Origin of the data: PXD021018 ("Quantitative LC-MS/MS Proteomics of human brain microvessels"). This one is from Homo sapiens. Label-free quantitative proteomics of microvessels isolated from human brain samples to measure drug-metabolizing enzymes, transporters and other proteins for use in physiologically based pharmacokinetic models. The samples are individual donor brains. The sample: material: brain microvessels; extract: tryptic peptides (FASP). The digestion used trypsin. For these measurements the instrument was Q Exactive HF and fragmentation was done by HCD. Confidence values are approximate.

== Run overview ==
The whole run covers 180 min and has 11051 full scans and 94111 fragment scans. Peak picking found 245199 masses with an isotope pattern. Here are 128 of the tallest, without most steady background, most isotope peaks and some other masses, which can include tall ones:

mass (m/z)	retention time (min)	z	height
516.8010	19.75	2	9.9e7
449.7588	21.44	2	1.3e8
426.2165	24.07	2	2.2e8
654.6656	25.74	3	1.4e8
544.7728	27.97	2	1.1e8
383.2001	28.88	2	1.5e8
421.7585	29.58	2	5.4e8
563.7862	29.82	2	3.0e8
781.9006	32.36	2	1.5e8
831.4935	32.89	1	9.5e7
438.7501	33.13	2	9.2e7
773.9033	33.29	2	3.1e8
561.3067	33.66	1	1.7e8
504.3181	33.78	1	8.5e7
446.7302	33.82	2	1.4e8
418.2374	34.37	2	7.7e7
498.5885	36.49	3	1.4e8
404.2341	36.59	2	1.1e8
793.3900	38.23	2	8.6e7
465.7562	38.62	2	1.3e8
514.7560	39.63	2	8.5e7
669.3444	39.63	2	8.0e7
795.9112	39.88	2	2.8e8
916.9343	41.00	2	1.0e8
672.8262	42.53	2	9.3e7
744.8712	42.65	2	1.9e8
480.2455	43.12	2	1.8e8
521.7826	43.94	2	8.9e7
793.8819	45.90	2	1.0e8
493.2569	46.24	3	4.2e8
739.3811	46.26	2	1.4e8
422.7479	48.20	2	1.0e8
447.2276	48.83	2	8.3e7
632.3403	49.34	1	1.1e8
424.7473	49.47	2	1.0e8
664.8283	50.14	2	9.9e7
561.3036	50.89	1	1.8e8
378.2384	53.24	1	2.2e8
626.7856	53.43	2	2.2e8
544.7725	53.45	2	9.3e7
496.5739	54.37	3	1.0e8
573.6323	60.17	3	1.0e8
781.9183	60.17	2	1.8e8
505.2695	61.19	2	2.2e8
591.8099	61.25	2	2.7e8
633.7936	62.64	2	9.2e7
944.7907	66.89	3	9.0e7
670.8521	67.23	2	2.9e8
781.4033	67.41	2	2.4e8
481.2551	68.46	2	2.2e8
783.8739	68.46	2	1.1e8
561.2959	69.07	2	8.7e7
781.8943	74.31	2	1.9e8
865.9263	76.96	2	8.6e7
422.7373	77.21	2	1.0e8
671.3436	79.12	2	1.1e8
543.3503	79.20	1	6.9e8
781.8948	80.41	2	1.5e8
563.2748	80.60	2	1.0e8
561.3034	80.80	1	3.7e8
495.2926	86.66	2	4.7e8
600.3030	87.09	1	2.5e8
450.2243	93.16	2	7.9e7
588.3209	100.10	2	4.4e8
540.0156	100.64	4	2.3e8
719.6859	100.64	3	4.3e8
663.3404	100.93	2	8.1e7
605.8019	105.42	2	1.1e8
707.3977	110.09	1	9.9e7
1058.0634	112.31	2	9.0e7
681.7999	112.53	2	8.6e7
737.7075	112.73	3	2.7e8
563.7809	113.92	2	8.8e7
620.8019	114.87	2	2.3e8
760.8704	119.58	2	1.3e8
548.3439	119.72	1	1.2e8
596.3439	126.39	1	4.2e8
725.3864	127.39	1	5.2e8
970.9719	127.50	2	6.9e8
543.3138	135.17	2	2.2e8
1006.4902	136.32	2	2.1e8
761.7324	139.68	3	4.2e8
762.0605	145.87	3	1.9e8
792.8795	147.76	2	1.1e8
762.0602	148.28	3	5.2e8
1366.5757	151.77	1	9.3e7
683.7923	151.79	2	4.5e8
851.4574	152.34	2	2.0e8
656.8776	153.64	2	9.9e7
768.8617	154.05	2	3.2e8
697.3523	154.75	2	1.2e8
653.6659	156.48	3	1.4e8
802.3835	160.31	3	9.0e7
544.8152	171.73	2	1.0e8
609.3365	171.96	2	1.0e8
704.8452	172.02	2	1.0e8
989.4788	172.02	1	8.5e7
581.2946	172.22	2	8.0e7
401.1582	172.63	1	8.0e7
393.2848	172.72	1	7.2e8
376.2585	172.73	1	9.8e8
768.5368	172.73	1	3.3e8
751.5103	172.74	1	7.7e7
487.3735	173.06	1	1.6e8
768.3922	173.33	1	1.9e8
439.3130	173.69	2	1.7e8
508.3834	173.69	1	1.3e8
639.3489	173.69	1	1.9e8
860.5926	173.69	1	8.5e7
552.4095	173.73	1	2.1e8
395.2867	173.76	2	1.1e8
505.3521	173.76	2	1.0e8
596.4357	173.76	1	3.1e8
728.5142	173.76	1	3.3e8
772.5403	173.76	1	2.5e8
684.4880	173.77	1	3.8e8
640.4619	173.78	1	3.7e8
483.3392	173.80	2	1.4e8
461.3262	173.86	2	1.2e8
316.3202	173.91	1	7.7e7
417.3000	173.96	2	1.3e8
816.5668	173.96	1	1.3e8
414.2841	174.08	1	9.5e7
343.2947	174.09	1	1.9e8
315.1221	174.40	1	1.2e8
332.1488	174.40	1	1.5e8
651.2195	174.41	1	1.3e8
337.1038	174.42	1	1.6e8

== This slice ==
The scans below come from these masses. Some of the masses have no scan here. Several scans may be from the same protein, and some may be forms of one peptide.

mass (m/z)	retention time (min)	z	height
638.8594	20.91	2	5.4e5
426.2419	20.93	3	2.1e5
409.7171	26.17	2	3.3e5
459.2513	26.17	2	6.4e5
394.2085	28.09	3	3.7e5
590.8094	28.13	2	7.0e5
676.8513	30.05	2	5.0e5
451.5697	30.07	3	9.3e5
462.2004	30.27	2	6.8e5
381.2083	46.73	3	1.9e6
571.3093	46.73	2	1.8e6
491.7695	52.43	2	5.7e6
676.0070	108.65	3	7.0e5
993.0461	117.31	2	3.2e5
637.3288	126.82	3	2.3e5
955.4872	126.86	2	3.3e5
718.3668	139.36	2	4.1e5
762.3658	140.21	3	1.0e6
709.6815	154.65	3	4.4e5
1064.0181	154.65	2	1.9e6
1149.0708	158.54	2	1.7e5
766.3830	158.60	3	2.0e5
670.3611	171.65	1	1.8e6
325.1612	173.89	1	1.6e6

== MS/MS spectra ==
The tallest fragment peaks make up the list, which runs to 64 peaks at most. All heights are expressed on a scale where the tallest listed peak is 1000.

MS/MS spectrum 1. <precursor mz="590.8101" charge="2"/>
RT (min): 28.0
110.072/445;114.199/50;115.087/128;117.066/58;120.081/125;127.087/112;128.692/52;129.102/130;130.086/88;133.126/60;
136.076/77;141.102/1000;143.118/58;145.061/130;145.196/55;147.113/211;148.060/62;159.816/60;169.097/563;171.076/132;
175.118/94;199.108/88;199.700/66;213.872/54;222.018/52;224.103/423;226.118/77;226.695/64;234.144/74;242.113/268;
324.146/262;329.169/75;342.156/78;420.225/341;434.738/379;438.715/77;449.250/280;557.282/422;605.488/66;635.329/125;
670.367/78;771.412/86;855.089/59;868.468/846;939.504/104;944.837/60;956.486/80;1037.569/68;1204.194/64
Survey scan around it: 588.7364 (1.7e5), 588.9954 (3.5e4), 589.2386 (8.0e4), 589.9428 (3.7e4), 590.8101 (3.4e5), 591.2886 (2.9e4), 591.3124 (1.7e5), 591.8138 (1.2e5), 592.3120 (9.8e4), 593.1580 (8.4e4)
Likeliest peptide: GSPAPTIHWSK
Posterior probability: 99%
Close rivals: none
Source protein: Basement membrane-specific heparan sulfate proteoglycan core protein (HSPG2, P98160)
Peak assignments: immonium H 110.072, a(2) 117.066, y(1)-H2O 129.102, y(1)-NH3 130.086, internal PA-CO 141.102, b(2) 145.061, y(1) 147.113, internal PA 169.097, internal PT 199.108, b(3)-H2O 224.103, y(2) 234.144, b(3) 242.113, internal HW 324.146, y(3) 420.225, y(7)^2+ 434.738, internal PTIH 449.250, y(4) 557.282, internal PTIHW 635.329, y(5) 670.367, y(6) 771.412, y(7) 868.468, y(8) 939.504

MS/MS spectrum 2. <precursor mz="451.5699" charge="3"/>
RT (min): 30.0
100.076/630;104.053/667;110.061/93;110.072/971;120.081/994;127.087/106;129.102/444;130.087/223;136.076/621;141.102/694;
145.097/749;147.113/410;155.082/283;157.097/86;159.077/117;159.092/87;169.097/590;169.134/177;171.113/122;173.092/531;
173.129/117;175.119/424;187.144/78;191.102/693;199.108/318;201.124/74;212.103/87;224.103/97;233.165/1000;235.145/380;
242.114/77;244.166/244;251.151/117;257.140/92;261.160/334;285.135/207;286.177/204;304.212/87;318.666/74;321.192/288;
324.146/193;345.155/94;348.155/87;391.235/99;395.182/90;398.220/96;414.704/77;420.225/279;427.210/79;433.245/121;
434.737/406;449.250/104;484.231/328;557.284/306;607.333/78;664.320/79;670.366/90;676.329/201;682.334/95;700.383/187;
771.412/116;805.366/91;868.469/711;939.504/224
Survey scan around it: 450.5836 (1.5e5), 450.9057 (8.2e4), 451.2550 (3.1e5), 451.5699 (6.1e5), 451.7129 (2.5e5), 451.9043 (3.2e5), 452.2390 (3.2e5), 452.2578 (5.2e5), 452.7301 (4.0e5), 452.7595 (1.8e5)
Compared with scan 1, the neutral mass is about 172.08 Da heavier. Shared peaks include scan 1's y(1), y(3), y(4), y(5), y(6), y(7), y(7)^2+ and y(8).
Likeliest peptide: ATGSPAPTIHWSK
Posterior probability: 99%
Close rivals: none
Source protein: Basement membrane-specific heparan sulfate proteoglycan core protein (HSPG2, P98160)
Peak assignments: immonium H 110.072, y(1)-H2O 129.102, y(1)-NH3 130.087, a(2) 145.097, y(1) 147.113, b(2)-H2O 155.082, immonium W 159.092, b(2) 173.092, b(3)-H2O 212.103, internal GSP-H2O 224.103, internal GSP 242.114, y(3) 420.225, y(7)^2+ 434.737, internal PTIH 449.250, y(4) 557.284, y(5) 670.366, y(6) 771.412, y(7) 868.469, y(8) 939.504

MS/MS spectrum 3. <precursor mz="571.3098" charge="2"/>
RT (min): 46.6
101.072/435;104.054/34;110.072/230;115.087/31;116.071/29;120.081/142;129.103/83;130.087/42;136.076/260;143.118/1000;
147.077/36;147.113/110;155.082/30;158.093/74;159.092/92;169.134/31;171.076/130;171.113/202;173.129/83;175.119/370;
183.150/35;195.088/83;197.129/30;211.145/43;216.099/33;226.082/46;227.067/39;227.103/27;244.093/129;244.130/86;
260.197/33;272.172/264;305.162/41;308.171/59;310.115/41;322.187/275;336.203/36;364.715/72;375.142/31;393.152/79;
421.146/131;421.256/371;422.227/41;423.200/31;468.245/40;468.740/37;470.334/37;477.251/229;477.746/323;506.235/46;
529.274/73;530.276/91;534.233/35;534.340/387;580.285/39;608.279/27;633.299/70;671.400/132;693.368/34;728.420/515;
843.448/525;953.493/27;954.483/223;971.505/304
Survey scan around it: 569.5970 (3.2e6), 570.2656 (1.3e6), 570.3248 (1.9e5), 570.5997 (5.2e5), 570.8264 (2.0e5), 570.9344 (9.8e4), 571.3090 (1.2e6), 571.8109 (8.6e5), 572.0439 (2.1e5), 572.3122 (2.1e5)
Likeliest peptide: GLQDGHLVFR
Posterior probability: 99%
Close rivals: none
Source protein: Basement membrane-specific heparan sulfate proteoglycan core protein (HSPG2, P98160)
Peak assignments: immonium Q 101.072, immonium H 110.072, immonium F 120.081, a(2) 143.118, y(1)-NH3 158.093, b(2) 171.113, y(1) 175.119, internal GH 195.088, internal QD-CO 216.099, internal QD 244.093, y(2)-NH3 305.162, internal GHL 308.171, internal DGH 310.115, y(2) 322.187, y(5)^2+ 336.203, y(6)^2+ 364.715, y(3) 421.256, y(7)^2+ 422.227, internal DGHL 423.200, y(8)-H2O^2+ 477.251, y(8)-NH3^2+ 477.746, y(4) 534.340, a(6) 580.285, b(6) 608.279, y(5) 671.400, y(6) 728.420, y(7) 843.448, y(8)-H2O 953.493, y(8)-NH3 954.483, y(8) 971.505

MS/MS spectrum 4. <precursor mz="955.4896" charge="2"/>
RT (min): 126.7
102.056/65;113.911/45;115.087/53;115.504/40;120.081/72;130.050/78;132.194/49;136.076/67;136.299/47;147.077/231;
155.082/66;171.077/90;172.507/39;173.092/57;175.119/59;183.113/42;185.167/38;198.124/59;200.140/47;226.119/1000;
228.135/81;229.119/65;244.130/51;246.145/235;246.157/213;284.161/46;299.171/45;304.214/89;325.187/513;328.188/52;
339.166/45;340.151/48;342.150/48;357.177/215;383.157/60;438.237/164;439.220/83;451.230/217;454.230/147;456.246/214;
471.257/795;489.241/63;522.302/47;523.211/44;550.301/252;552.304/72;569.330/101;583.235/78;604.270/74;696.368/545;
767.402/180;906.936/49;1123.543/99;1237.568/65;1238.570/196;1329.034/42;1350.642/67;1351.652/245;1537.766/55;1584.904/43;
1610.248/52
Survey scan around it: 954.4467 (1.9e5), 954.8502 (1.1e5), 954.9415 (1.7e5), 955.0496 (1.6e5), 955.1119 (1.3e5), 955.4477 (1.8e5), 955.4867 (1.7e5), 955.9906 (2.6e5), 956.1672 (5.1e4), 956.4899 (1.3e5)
Likeliest peptide: QVEVIVDTGAMAPGAPQVQ
Posterior probability: 99%
Close rivals: none
Source protein: Basement membrane-specific heparan sulfate proteoglycan core protein (HSPG2, P98160)
Peak assignments: immonium E 102.056, y(1)-NH3 130.050, y(1) 147.077, internal PG 155.082, internal PQ-CO 198.124, a(2) 200.140, internal PQ 226.119, b(2) 228.135, y(2)-NH3 229.119, y(2) 246.145, internal PQV 325.187, internal VEV 328.188, b(3)-H2O 339.166, b(3)-NH3 340.151, b(3) 357.177, b(4)-H2O 438.237, b(4)-NH3 439.220, internal PGAPQ 451.230, y(4)-NH3 454.230, b(4) 456.246, y(4) 471.257, internal PGAPQV 550.301, b(5)-NH3 552.304, b(5) 569.330, y(7) 696.368, y(8) 767.402, b(14)-NH3 1351.652

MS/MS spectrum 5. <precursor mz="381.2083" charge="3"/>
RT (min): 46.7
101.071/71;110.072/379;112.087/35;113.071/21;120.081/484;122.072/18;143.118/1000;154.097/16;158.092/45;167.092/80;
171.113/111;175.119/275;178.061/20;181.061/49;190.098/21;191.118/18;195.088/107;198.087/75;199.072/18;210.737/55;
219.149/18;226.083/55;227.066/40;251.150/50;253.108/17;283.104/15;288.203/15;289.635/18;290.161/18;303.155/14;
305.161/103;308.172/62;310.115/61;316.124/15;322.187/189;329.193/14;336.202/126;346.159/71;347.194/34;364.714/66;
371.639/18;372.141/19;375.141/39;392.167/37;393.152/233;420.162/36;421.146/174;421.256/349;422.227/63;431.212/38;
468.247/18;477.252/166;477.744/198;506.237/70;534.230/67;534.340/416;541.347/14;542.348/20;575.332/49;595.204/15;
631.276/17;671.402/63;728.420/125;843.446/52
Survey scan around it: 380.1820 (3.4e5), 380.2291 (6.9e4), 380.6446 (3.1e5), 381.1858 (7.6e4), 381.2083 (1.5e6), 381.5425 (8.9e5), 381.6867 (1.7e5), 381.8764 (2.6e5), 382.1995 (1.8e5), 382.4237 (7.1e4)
The same neutral mass as scan 3, in a different charge state and at about the same time. Recurring here: scan 3's y(3), y(4), y(5), y(5)^2+, y(6), y(6)^2+, y(7) and y(7)^2+.
Likeliest peptide: GLQDGHLVFR
Posterior probability: 99%
Close rivals: none
Source protein: Basement membrane-specific heparan sulfate proteoglycan core protein (HSPG2, P98160)
Peak assignments: immonium Q 101.071, immonium H 110.072, immonium R-NH3 112.087, immonium F 120.081, a(2) 143.118, y(1)-NH3 158.092, internal GH-CO 167.092, b(2) 171.113, y(1) 175.119, internal GH 195.088, internal HL 251.150, y(2)-NH3 305.161, internal GHL 308.172, internal DGH 310.115, y(2) 322.187, y(5)^2+ 336.202, y(6)^2+ 364.714, y(3) 421.256, y(7)^2+ 422.227, y(8)-H2O^2+ 477.252, y(8)-NH3^2+ 477.744, y(4) 534.340, y(5) 671.402, y(6) 728.420, y(7) 843.446

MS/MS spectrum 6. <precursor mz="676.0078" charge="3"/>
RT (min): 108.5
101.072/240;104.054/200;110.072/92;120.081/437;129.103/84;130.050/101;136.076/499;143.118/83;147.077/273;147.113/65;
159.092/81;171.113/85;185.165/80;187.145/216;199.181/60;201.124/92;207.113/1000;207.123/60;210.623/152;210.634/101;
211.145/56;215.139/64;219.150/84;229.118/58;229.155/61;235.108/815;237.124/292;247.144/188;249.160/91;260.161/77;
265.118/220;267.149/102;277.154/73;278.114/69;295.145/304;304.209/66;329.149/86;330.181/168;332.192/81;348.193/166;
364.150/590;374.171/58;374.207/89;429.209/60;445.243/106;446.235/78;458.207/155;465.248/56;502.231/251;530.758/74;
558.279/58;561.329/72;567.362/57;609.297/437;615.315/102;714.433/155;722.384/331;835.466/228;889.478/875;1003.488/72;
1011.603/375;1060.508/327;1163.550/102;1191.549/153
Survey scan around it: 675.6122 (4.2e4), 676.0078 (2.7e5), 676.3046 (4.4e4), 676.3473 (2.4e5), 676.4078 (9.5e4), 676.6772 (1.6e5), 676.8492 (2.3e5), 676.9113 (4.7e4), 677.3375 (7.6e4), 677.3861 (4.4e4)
Likeliest peptide: ITFRPDSADGMLLYNGQK
Posterior probability: 99%
Close rivals: none
Source protein: Basement membrane-specific heparan sulfate proteoglycan core protein (HSPG2, P98160)
Peak assignments: immonium Q 101.072, immonium M 104.054, immonium F 120.081, y(1)-H2O 129.103, immonium Y 136.076, y(1) 147.113, a(2) 187.145, b(2) 215.139, y(3) 332.192, y(4)-NH3 429.209, y(4) 446.235, b(10)^2+ 530.758, y(5) 609.297, y(6) 722.384, y(7) 835.466, b(9) 1003.488, b(10) 1060.508, a(11) 1163.550, b(11) 1191.549

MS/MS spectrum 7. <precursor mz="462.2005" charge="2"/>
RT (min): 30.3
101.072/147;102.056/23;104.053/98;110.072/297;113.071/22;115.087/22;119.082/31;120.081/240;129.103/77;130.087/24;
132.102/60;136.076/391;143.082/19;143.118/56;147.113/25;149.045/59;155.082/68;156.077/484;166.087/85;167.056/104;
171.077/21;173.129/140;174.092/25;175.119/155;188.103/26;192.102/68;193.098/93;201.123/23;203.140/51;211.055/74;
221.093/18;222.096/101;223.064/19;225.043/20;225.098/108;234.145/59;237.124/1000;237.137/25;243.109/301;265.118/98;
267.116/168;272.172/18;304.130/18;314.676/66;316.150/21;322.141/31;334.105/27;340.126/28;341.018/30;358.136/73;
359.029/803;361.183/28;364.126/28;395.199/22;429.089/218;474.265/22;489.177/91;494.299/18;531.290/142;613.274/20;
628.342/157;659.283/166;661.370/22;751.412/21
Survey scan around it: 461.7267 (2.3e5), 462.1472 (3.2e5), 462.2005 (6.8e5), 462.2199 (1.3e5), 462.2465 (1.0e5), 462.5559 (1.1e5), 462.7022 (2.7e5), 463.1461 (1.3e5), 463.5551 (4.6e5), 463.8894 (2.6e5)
Likeliest peptide: TYGLMDSH
Posterior probability: 99%
Close rivals: none
Source protein: Basement membrane-specific heparan sulfate proteoglycan core protein (HSPG2, P98160)
Peak assignments: immonium M 104.053, immonium H 110.072, immonium Y 136.076, y(1) 156.077, internal YG-CO 193.098, internal YG 221.093, y(2)-H2O 225.098, a(2) 237.124, y(2) 243.109, b(2) 265.118, b(3)-H2O 304.130, b(3) 322.141, internal MDS 334.105, y(3)-H2O 340.126, y(3) 358.136, y(4) 489.177, y(6) 659.283

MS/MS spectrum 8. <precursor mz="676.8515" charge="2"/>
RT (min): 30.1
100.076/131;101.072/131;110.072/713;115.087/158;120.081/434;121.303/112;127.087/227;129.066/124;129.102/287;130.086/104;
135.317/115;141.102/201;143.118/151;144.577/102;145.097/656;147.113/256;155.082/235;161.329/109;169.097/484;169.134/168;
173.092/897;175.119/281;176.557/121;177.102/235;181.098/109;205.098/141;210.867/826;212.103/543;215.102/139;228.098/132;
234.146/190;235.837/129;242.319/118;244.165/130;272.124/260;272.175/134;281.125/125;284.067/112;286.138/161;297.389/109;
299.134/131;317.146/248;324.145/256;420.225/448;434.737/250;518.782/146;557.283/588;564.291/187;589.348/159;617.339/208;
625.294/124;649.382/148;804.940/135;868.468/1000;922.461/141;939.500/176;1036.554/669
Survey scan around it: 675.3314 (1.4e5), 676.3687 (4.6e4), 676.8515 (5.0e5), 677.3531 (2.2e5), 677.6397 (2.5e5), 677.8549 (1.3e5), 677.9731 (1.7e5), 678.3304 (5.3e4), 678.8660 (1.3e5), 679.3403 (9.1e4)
Same neutral mass as scan 2, in a different charge state and at about the same time. Recurring here: that scan's b(2), y(1), y(3), y(4), y(7), y(7)^2+ and y(8).
Likeliest peptide: ATGSPAPTIHWSK
Posterior probability: 99%
Close rivals: none
Source protein: Basement membrane-specific heparan sulfate proteoglycan core protein (HSPG2, P98160)
Peak assignments: immonium H 110.072, y(1)-H2O 129.102, y(1)-NH3 130.086, internal PA-CO 141.102, a(2) 145.097, y(1) 147.113, b(2)-H2O 155.082, internal PA 169.097, b(2) 173.092, b(3)-H2O 212.103, y(2) 234.146, b(4)-H2O 299.134, b(4) 317.146, internal HW 324.145, y(3) 420.225, y(7)^2+ 434.737, y(9)^2+ 518.782, y(4) 557.283, internal PAPTIH 617.339, y(7) 868.468, y(8) 939.500, y(9) 1036.554

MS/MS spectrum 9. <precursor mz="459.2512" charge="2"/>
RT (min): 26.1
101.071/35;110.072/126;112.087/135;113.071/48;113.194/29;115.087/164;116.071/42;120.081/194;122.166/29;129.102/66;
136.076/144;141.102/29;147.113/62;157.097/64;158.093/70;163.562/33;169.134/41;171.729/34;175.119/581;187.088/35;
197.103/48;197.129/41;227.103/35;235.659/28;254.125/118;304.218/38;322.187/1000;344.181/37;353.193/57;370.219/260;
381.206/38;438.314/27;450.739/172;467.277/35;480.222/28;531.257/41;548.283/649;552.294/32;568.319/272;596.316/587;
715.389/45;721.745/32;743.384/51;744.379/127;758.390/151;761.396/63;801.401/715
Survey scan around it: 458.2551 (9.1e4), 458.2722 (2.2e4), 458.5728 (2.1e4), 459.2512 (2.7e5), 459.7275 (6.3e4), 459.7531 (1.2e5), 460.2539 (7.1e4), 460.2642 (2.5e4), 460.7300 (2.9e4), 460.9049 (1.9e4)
Likeliest peptide: VGGRPEFR
Posterior probability: 98%
Close rivals: none
Source protein: Basement membrane-specific heparan sulfate proteoglycan core protein (HSPG2, P98160)
Peak assignments: immonium R-NH3 112.087, immonium F 120.081, a(2) 129.102, b(2) 157.097, y(1)-NH3 158.093, y(1) 175.119, internal PE 227.103, y(2) 322.187, y(5)-NH3^2+ 344.181, b(4)-NH3 353.193, b(4) 370.219, y(6)^2+ 381.206, parent-NH3^2+ 450.739, b(5) 467.277, y(4)-NH3 531.257, y(4) 548.283, a(6) 568.319, b(6) 596.316, a(7) 715.389, b(7) 743.384, y(6)-NH3 744.379, y(7)-NH3 801.401

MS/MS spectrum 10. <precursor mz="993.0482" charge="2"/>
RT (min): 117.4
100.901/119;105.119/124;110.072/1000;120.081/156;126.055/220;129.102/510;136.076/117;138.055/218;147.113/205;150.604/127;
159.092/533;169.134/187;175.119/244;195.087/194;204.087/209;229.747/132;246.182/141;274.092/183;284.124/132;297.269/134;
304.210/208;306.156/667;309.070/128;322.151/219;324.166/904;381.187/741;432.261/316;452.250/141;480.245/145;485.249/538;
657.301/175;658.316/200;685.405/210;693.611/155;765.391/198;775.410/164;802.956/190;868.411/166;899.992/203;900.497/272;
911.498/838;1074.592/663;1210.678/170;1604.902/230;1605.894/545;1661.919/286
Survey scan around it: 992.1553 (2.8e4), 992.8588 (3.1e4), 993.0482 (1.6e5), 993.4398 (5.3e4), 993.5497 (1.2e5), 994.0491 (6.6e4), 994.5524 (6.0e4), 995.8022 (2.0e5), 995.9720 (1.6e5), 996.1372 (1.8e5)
Likeliest peptide: SVHGPPTVSVLPEGPVWVK
Posterior probability: 99%
Close rivals: none
Source protein: Basement membrane-specific heparan sulfate proteoglycan core protein (HSPG2, P98160)
Peak assignments: immonium H 110.072, y(1)-H2O 129.102, y(1) 147.113, immonium W 159.092, internal HG 195.087, y(2) 246.182, internal PEG 284.124, b(3)-H2O 306.156, b(3) 324.166, b(4) 381.187, y(3) 432.261, internal PEGPV 480.245, y(6) 685.405, b(8) 775.410, y(15)^2+ 802.956, y(17)^2+ 899.992, y(17)^2+ iso1 900.497, y(8) 911.498, b(11) 1074.592, y(11) 1210.678, y(15) 1604.902, y(16) 1661.919

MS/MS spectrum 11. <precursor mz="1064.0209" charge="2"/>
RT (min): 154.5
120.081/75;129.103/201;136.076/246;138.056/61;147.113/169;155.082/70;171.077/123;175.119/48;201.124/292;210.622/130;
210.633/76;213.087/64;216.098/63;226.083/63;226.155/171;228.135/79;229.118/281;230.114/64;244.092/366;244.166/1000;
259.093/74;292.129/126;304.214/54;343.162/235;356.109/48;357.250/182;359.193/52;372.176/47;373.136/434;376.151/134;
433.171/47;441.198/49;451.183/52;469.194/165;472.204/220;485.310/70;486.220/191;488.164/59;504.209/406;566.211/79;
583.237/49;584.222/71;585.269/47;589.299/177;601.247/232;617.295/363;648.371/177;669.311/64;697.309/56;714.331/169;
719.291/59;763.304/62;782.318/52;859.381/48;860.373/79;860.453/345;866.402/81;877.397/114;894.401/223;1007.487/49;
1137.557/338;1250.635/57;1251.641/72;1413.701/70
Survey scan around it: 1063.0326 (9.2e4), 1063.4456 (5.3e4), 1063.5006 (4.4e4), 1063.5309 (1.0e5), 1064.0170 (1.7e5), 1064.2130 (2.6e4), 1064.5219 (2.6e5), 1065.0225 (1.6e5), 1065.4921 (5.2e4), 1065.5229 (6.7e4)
Likeliest peptide: DLNEELYLGGYPDYGAIPK
Posterior probability: 99%
Close rivals: none
Source protein: Basement membrane-specific heparan sulfate proteoglycan core protein (HSPG2, P98160)
Peak assignments: y(1)-H2O 129.103, immonium Y 136.076, y(1) 147.113, a(2) 201.124, internal PD 213.087, internal NE-CO 216.098, internal NE-H2O 226.083, y(2)-H2O 226.155, internal LN 228.135, b(2) 229.118, internal NE 244.092, y(2) 244.166, internal EE 259.093, internal YGA 292.129, b(3) 343.162, y(3) 357.250, internal EEL 372.176, internal NEE 373.136, internal YPD 376.151, internal GYPD 433.171, b(4) 472.204, y(5) 485.310, internal LNEE 486.220, internal PDYGA 504.209, b(5)-H2O 583.237, b(5)-NH3 584.222, b(5) 601.247, internal PDYGAI 617.295, y(6) 648.371, b(6)-NH3 697.309, b(6) 714.331, b(7)-H2O 859.381, b(7)-NH3 860.373, y(8) 860.453, b(7) 877.397, y(11) 1137.557, y(12) 1250.635, y(12) iso1 1251.641, y(13) 1413.701

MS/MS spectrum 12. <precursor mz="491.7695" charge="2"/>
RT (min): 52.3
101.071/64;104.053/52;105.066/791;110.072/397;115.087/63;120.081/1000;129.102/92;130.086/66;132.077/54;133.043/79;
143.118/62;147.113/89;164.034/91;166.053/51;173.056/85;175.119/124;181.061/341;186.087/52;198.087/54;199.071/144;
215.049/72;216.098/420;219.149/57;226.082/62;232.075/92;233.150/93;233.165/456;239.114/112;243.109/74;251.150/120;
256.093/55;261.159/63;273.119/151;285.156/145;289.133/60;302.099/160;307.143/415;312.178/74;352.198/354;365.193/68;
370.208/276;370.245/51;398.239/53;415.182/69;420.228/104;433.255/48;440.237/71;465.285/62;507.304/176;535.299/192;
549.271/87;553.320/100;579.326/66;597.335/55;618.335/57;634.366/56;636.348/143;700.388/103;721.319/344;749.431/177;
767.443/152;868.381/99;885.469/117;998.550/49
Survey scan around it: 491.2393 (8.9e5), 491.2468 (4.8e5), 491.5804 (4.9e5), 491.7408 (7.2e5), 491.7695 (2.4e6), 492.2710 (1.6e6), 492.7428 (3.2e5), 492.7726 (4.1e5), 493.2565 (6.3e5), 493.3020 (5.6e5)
Likeliest peptide: SQGLNLHTL
Posterior probability: 99%
Close rivals: none
Source protein: Basement membrane-specific heparan sulfate proteoglycan core protein (HSPG2, P98160)
Peak assignments: immonium Q 101.071, immonium H 110.072, b(2)-H2O 198.087, b(2)-NH3 199.071, b(2) 216.098, y(2) 233.150, b(3)-NH3 256.093, b(3) 273.119, internal GLN 285.156, y(3)-H2O 352.198, internal NLH 365.193, y(3) 370.208, internal GLNL 398.239, y(4)-H2O 465.285, y(5)-H2O 579.326, y(5) 597.335, y(7)-H2O 749.431, y(7) 767.443

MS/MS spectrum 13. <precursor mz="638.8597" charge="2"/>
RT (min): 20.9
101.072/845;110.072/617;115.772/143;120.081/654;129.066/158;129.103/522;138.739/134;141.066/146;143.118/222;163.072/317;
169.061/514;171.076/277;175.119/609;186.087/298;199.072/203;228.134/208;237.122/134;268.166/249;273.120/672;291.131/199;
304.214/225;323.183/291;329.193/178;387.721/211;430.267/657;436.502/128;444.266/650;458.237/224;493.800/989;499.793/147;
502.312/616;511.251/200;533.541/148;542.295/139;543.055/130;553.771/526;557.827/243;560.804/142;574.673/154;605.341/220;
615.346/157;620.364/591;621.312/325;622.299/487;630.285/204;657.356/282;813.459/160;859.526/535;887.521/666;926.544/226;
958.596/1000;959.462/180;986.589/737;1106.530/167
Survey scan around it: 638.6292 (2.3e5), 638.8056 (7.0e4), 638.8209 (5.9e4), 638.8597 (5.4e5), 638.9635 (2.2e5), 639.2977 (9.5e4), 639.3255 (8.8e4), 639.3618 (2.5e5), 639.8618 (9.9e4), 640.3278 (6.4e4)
Likeliest peptide: VGGHLRPGIVQSG
Posterior probability: 99%
Close rivals: none
Source protein: Basement membrane-specific heparan sulfate proteoglycan core protein (HSPG2, P98160)
Peak assignments: immonium Q 101.072, immonium H 110.072, a(2) 129.103, y(2) 163.072, internal PGI 268.166, y(3)-H2O 273.120, y(3) 291.131, b(8)^2+ 387.721, b(9)^2+ 444.266, b(10)^2+ 493.800, y(6)-H2O 542.295, b(11)^2+ 557.827, b(6) 620.364, y(7) 657.356, y(8) 813.459, a(9) 859.526, b(9) 887.521, y(9) 926.544, a(10) 958.596, b(10) 986.589

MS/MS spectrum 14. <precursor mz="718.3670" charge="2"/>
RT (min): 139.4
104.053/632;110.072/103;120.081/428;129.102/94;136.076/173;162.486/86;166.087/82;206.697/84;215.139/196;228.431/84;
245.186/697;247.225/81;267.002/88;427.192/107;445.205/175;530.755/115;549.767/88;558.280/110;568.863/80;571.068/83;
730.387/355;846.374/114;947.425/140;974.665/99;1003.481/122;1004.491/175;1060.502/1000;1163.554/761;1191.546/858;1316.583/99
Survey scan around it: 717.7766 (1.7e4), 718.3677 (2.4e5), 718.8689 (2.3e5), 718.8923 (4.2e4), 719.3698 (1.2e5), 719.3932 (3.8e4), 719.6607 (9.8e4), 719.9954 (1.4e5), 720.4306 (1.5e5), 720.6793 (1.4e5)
Relative to scan 6, the neutral mass is about 590.28 Da lighter. Recurring here: that scan's b(2), b(9), b(10), b(10)^2+ and b(11). Shifted by that mass: scan 6's y(7) to 245.186 (y(2) here).
Likeliest peptide: ITFRPDSADGMLL
Posterior probability: 85%
Close rivals: none
Source protein: Basement membrane-specific heparan sulfate proteoglycan core protein (HSPG2, P98160)
Peak assignments: immonium M 104.053, immonium F 120.081, b(2) 215.139, y(2) 245.186, b(10)^2+ 530.755, b(6) 730.387, b(9) 1003.481, b(10) 1060.502, a(11) 1163.554, b(11) 1191.546

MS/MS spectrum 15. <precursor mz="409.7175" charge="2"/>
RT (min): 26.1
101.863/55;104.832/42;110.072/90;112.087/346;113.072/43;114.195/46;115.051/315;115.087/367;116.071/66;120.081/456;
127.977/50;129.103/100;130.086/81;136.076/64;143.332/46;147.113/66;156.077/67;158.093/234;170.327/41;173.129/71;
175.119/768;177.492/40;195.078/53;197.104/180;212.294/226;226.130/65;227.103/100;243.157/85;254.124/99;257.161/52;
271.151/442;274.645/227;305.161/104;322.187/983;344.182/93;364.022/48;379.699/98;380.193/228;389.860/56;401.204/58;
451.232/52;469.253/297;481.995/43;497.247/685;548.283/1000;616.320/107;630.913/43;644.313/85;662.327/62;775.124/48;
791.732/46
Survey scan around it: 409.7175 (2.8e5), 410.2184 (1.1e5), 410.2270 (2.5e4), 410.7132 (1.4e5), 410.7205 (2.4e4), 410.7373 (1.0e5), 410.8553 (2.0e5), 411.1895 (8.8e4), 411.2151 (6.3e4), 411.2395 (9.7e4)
Against scan 9, the neutral mass is about 99.07 Da lighter. The two peak together, so the shorter may have broken off the longer in the ion source. The peaks in common include that scan's y(1), y(2) and y(4). Moved by the same mass: scan 9's b(4) to 271.151 (b(3) here), b(6) to 497.247 (b(5) here), b(7) to 644.313 (b(6) here).
Likeliest peptide: GGRPEFR
Posterior probability: 95%
Close rivals: none
Source protein: Basement membrane-specific heparan sulfate proteoglycan core protein (HSPG2, P98160)
Peak assignments: immonium R-NH3 112.087, b(2) 115.051, immonium F 120.081, y(1)-NH3 158.093, y(1) 175.119, internal PE 227.103, a(3) 243.157, b(3)-NH3 254.124, b(3) 271.151, y(4)^2+ 274.645, y(2)-NH3 305.161, y(2) 322.187, y(5)-NH3^2+ 344.182, parent-NH3^2+ 401.204, y(3) 451.232, a(5) 469.253, b(5) 497.247, y(4) 548.283, a(6) 616.320, b(6) 644.313

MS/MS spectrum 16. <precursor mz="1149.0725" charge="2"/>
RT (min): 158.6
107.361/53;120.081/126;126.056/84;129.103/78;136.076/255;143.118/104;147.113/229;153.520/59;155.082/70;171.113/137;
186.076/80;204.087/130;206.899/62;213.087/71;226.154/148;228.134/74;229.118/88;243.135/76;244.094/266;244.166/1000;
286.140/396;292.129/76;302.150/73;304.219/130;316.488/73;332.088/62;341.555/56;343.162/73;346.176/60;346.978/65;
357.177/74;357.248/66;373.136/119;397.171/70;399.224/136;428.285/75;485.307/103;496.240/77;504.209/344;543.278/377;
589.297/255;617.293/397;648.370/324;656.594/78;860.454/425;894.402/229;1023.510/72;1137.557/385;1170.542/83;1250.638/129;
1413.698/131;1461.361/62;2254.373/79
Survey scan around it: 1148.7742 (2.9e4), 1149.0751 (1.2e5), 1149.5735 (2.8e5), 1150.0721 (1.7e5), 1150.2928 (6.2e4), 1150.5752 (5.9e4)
Compared with scan 11, this peptide measures about 170.10 Da heavier. Shared peaks include scan 11's y(2), y(3), y(5), y(6), y(8), y(11), y(12) and y(13). Moved by the same mass: scan 11's b(2) to 399.224 (b(4) here).
Likeliest peptide: GLDLNEELYLGGYPDYGAIPK
Posterior probability: 99%
Close rivals: none
Source protein: Basement membrane-specific heparan sulfate proteoglycan core protein (HSPG2, P98160)
Peak assignments: y(1)-H2O 129.103, immonium Y 136.076, a(2) 143.118, y(1) 147.113, b(2) 171.113, internal PD 213.087, y(2)-H2O 226.154, internal LN 228.134, internal LD 229.118, internal EL 243.135, internal NE 244.094, y(2) 244.166, b(3) 286.140, internal YGA 292.129, internal DLN 343.162, internal LNE 357.177, y(3) 357.248, internal NEE 373.136, b(4) 399.224, y(4) 428.285, y(5) 485.307, b(5)-NH3 496.240, internal PDYGA 504.209, internal PDYGAI 617.293, y(6) 648.370, y(8) 860.454, y(9) 1023.510, y(11) 1137.557, y(12) 1250.638, y(13) 1413.698

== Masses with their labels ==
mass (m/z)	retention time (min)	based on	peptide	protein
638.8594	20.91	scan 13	VGGHLRPGIVQSG	HSPG2
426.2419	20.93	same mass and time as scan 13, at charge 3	VGGHLRPGIVQSG	HSPG2
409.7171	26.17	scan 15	GGRPEFR	HSPG2
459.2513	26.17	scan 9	VGGRPEFR	HSPG2
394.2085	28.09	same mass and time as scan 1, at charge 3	GSPAPTIHWSK	HSPG2
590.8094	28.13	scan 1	GSPAPTIHWSK	HSPG2
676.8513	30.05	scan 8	ATGSPAPTIHWSK	HSPG2
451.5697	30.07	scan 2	ATGSPAPTIHWSK	HSPG2
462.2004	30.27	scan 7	TYGLMDSH	HSPG2
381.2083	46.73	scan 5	GLQDGHLVFR	HSPG2
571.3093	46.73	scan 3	GLQDGHLVFR	HSPG2
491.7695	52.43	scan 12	SQGLNLHTL	HSPG2
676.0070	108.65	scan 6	ITFRPDSADGMLLYNGQK	HSPG2
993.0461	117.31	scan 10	SVHGPPTVSVLPEGPVWVK	HSPG2
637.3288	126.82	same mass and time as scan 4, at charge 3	QVEVIVDTGAMAPGAPQVQ	HSPG2
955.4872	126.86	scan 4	QVEVIVDTGAMAPGAPQVQ	HSPG2
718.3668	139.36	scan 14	ITFRPDSADGMLL	HSPG2
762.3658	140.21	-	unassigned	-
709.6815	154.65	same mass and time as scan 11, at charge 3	DLNEELYLGGYPDYGAIPK	HSPG2
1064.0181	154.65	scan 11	DLNEELYLGGYPDYGAIPK	HSPG2
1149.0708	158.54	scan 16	GLDLNEELYLGGYPDYGAIPK	HSPG2
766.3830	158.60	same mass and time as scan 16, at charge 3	GLDLNEELYLGGYPDYGAIPK	HSPG2
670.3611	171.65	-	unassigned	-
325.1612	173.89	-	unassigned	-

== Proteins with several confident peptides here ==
- Scans 1, 2, 3, 4, 5, 6, 7, 8, 9, 10, 11, 12, 13, 14, 15 and 16: 14 peptides of Basement membrane-specific heparan sulfate proteoglycan core protein (HSPG2, P98160). These scans cover residues 3107-3125, 3160-3167, 3197-3215, 3235-3247, 3525-3537, 3690-3707, 3729-3736, 3789-3809, 4043-4051 and 4263-4272 of its 4391 residues.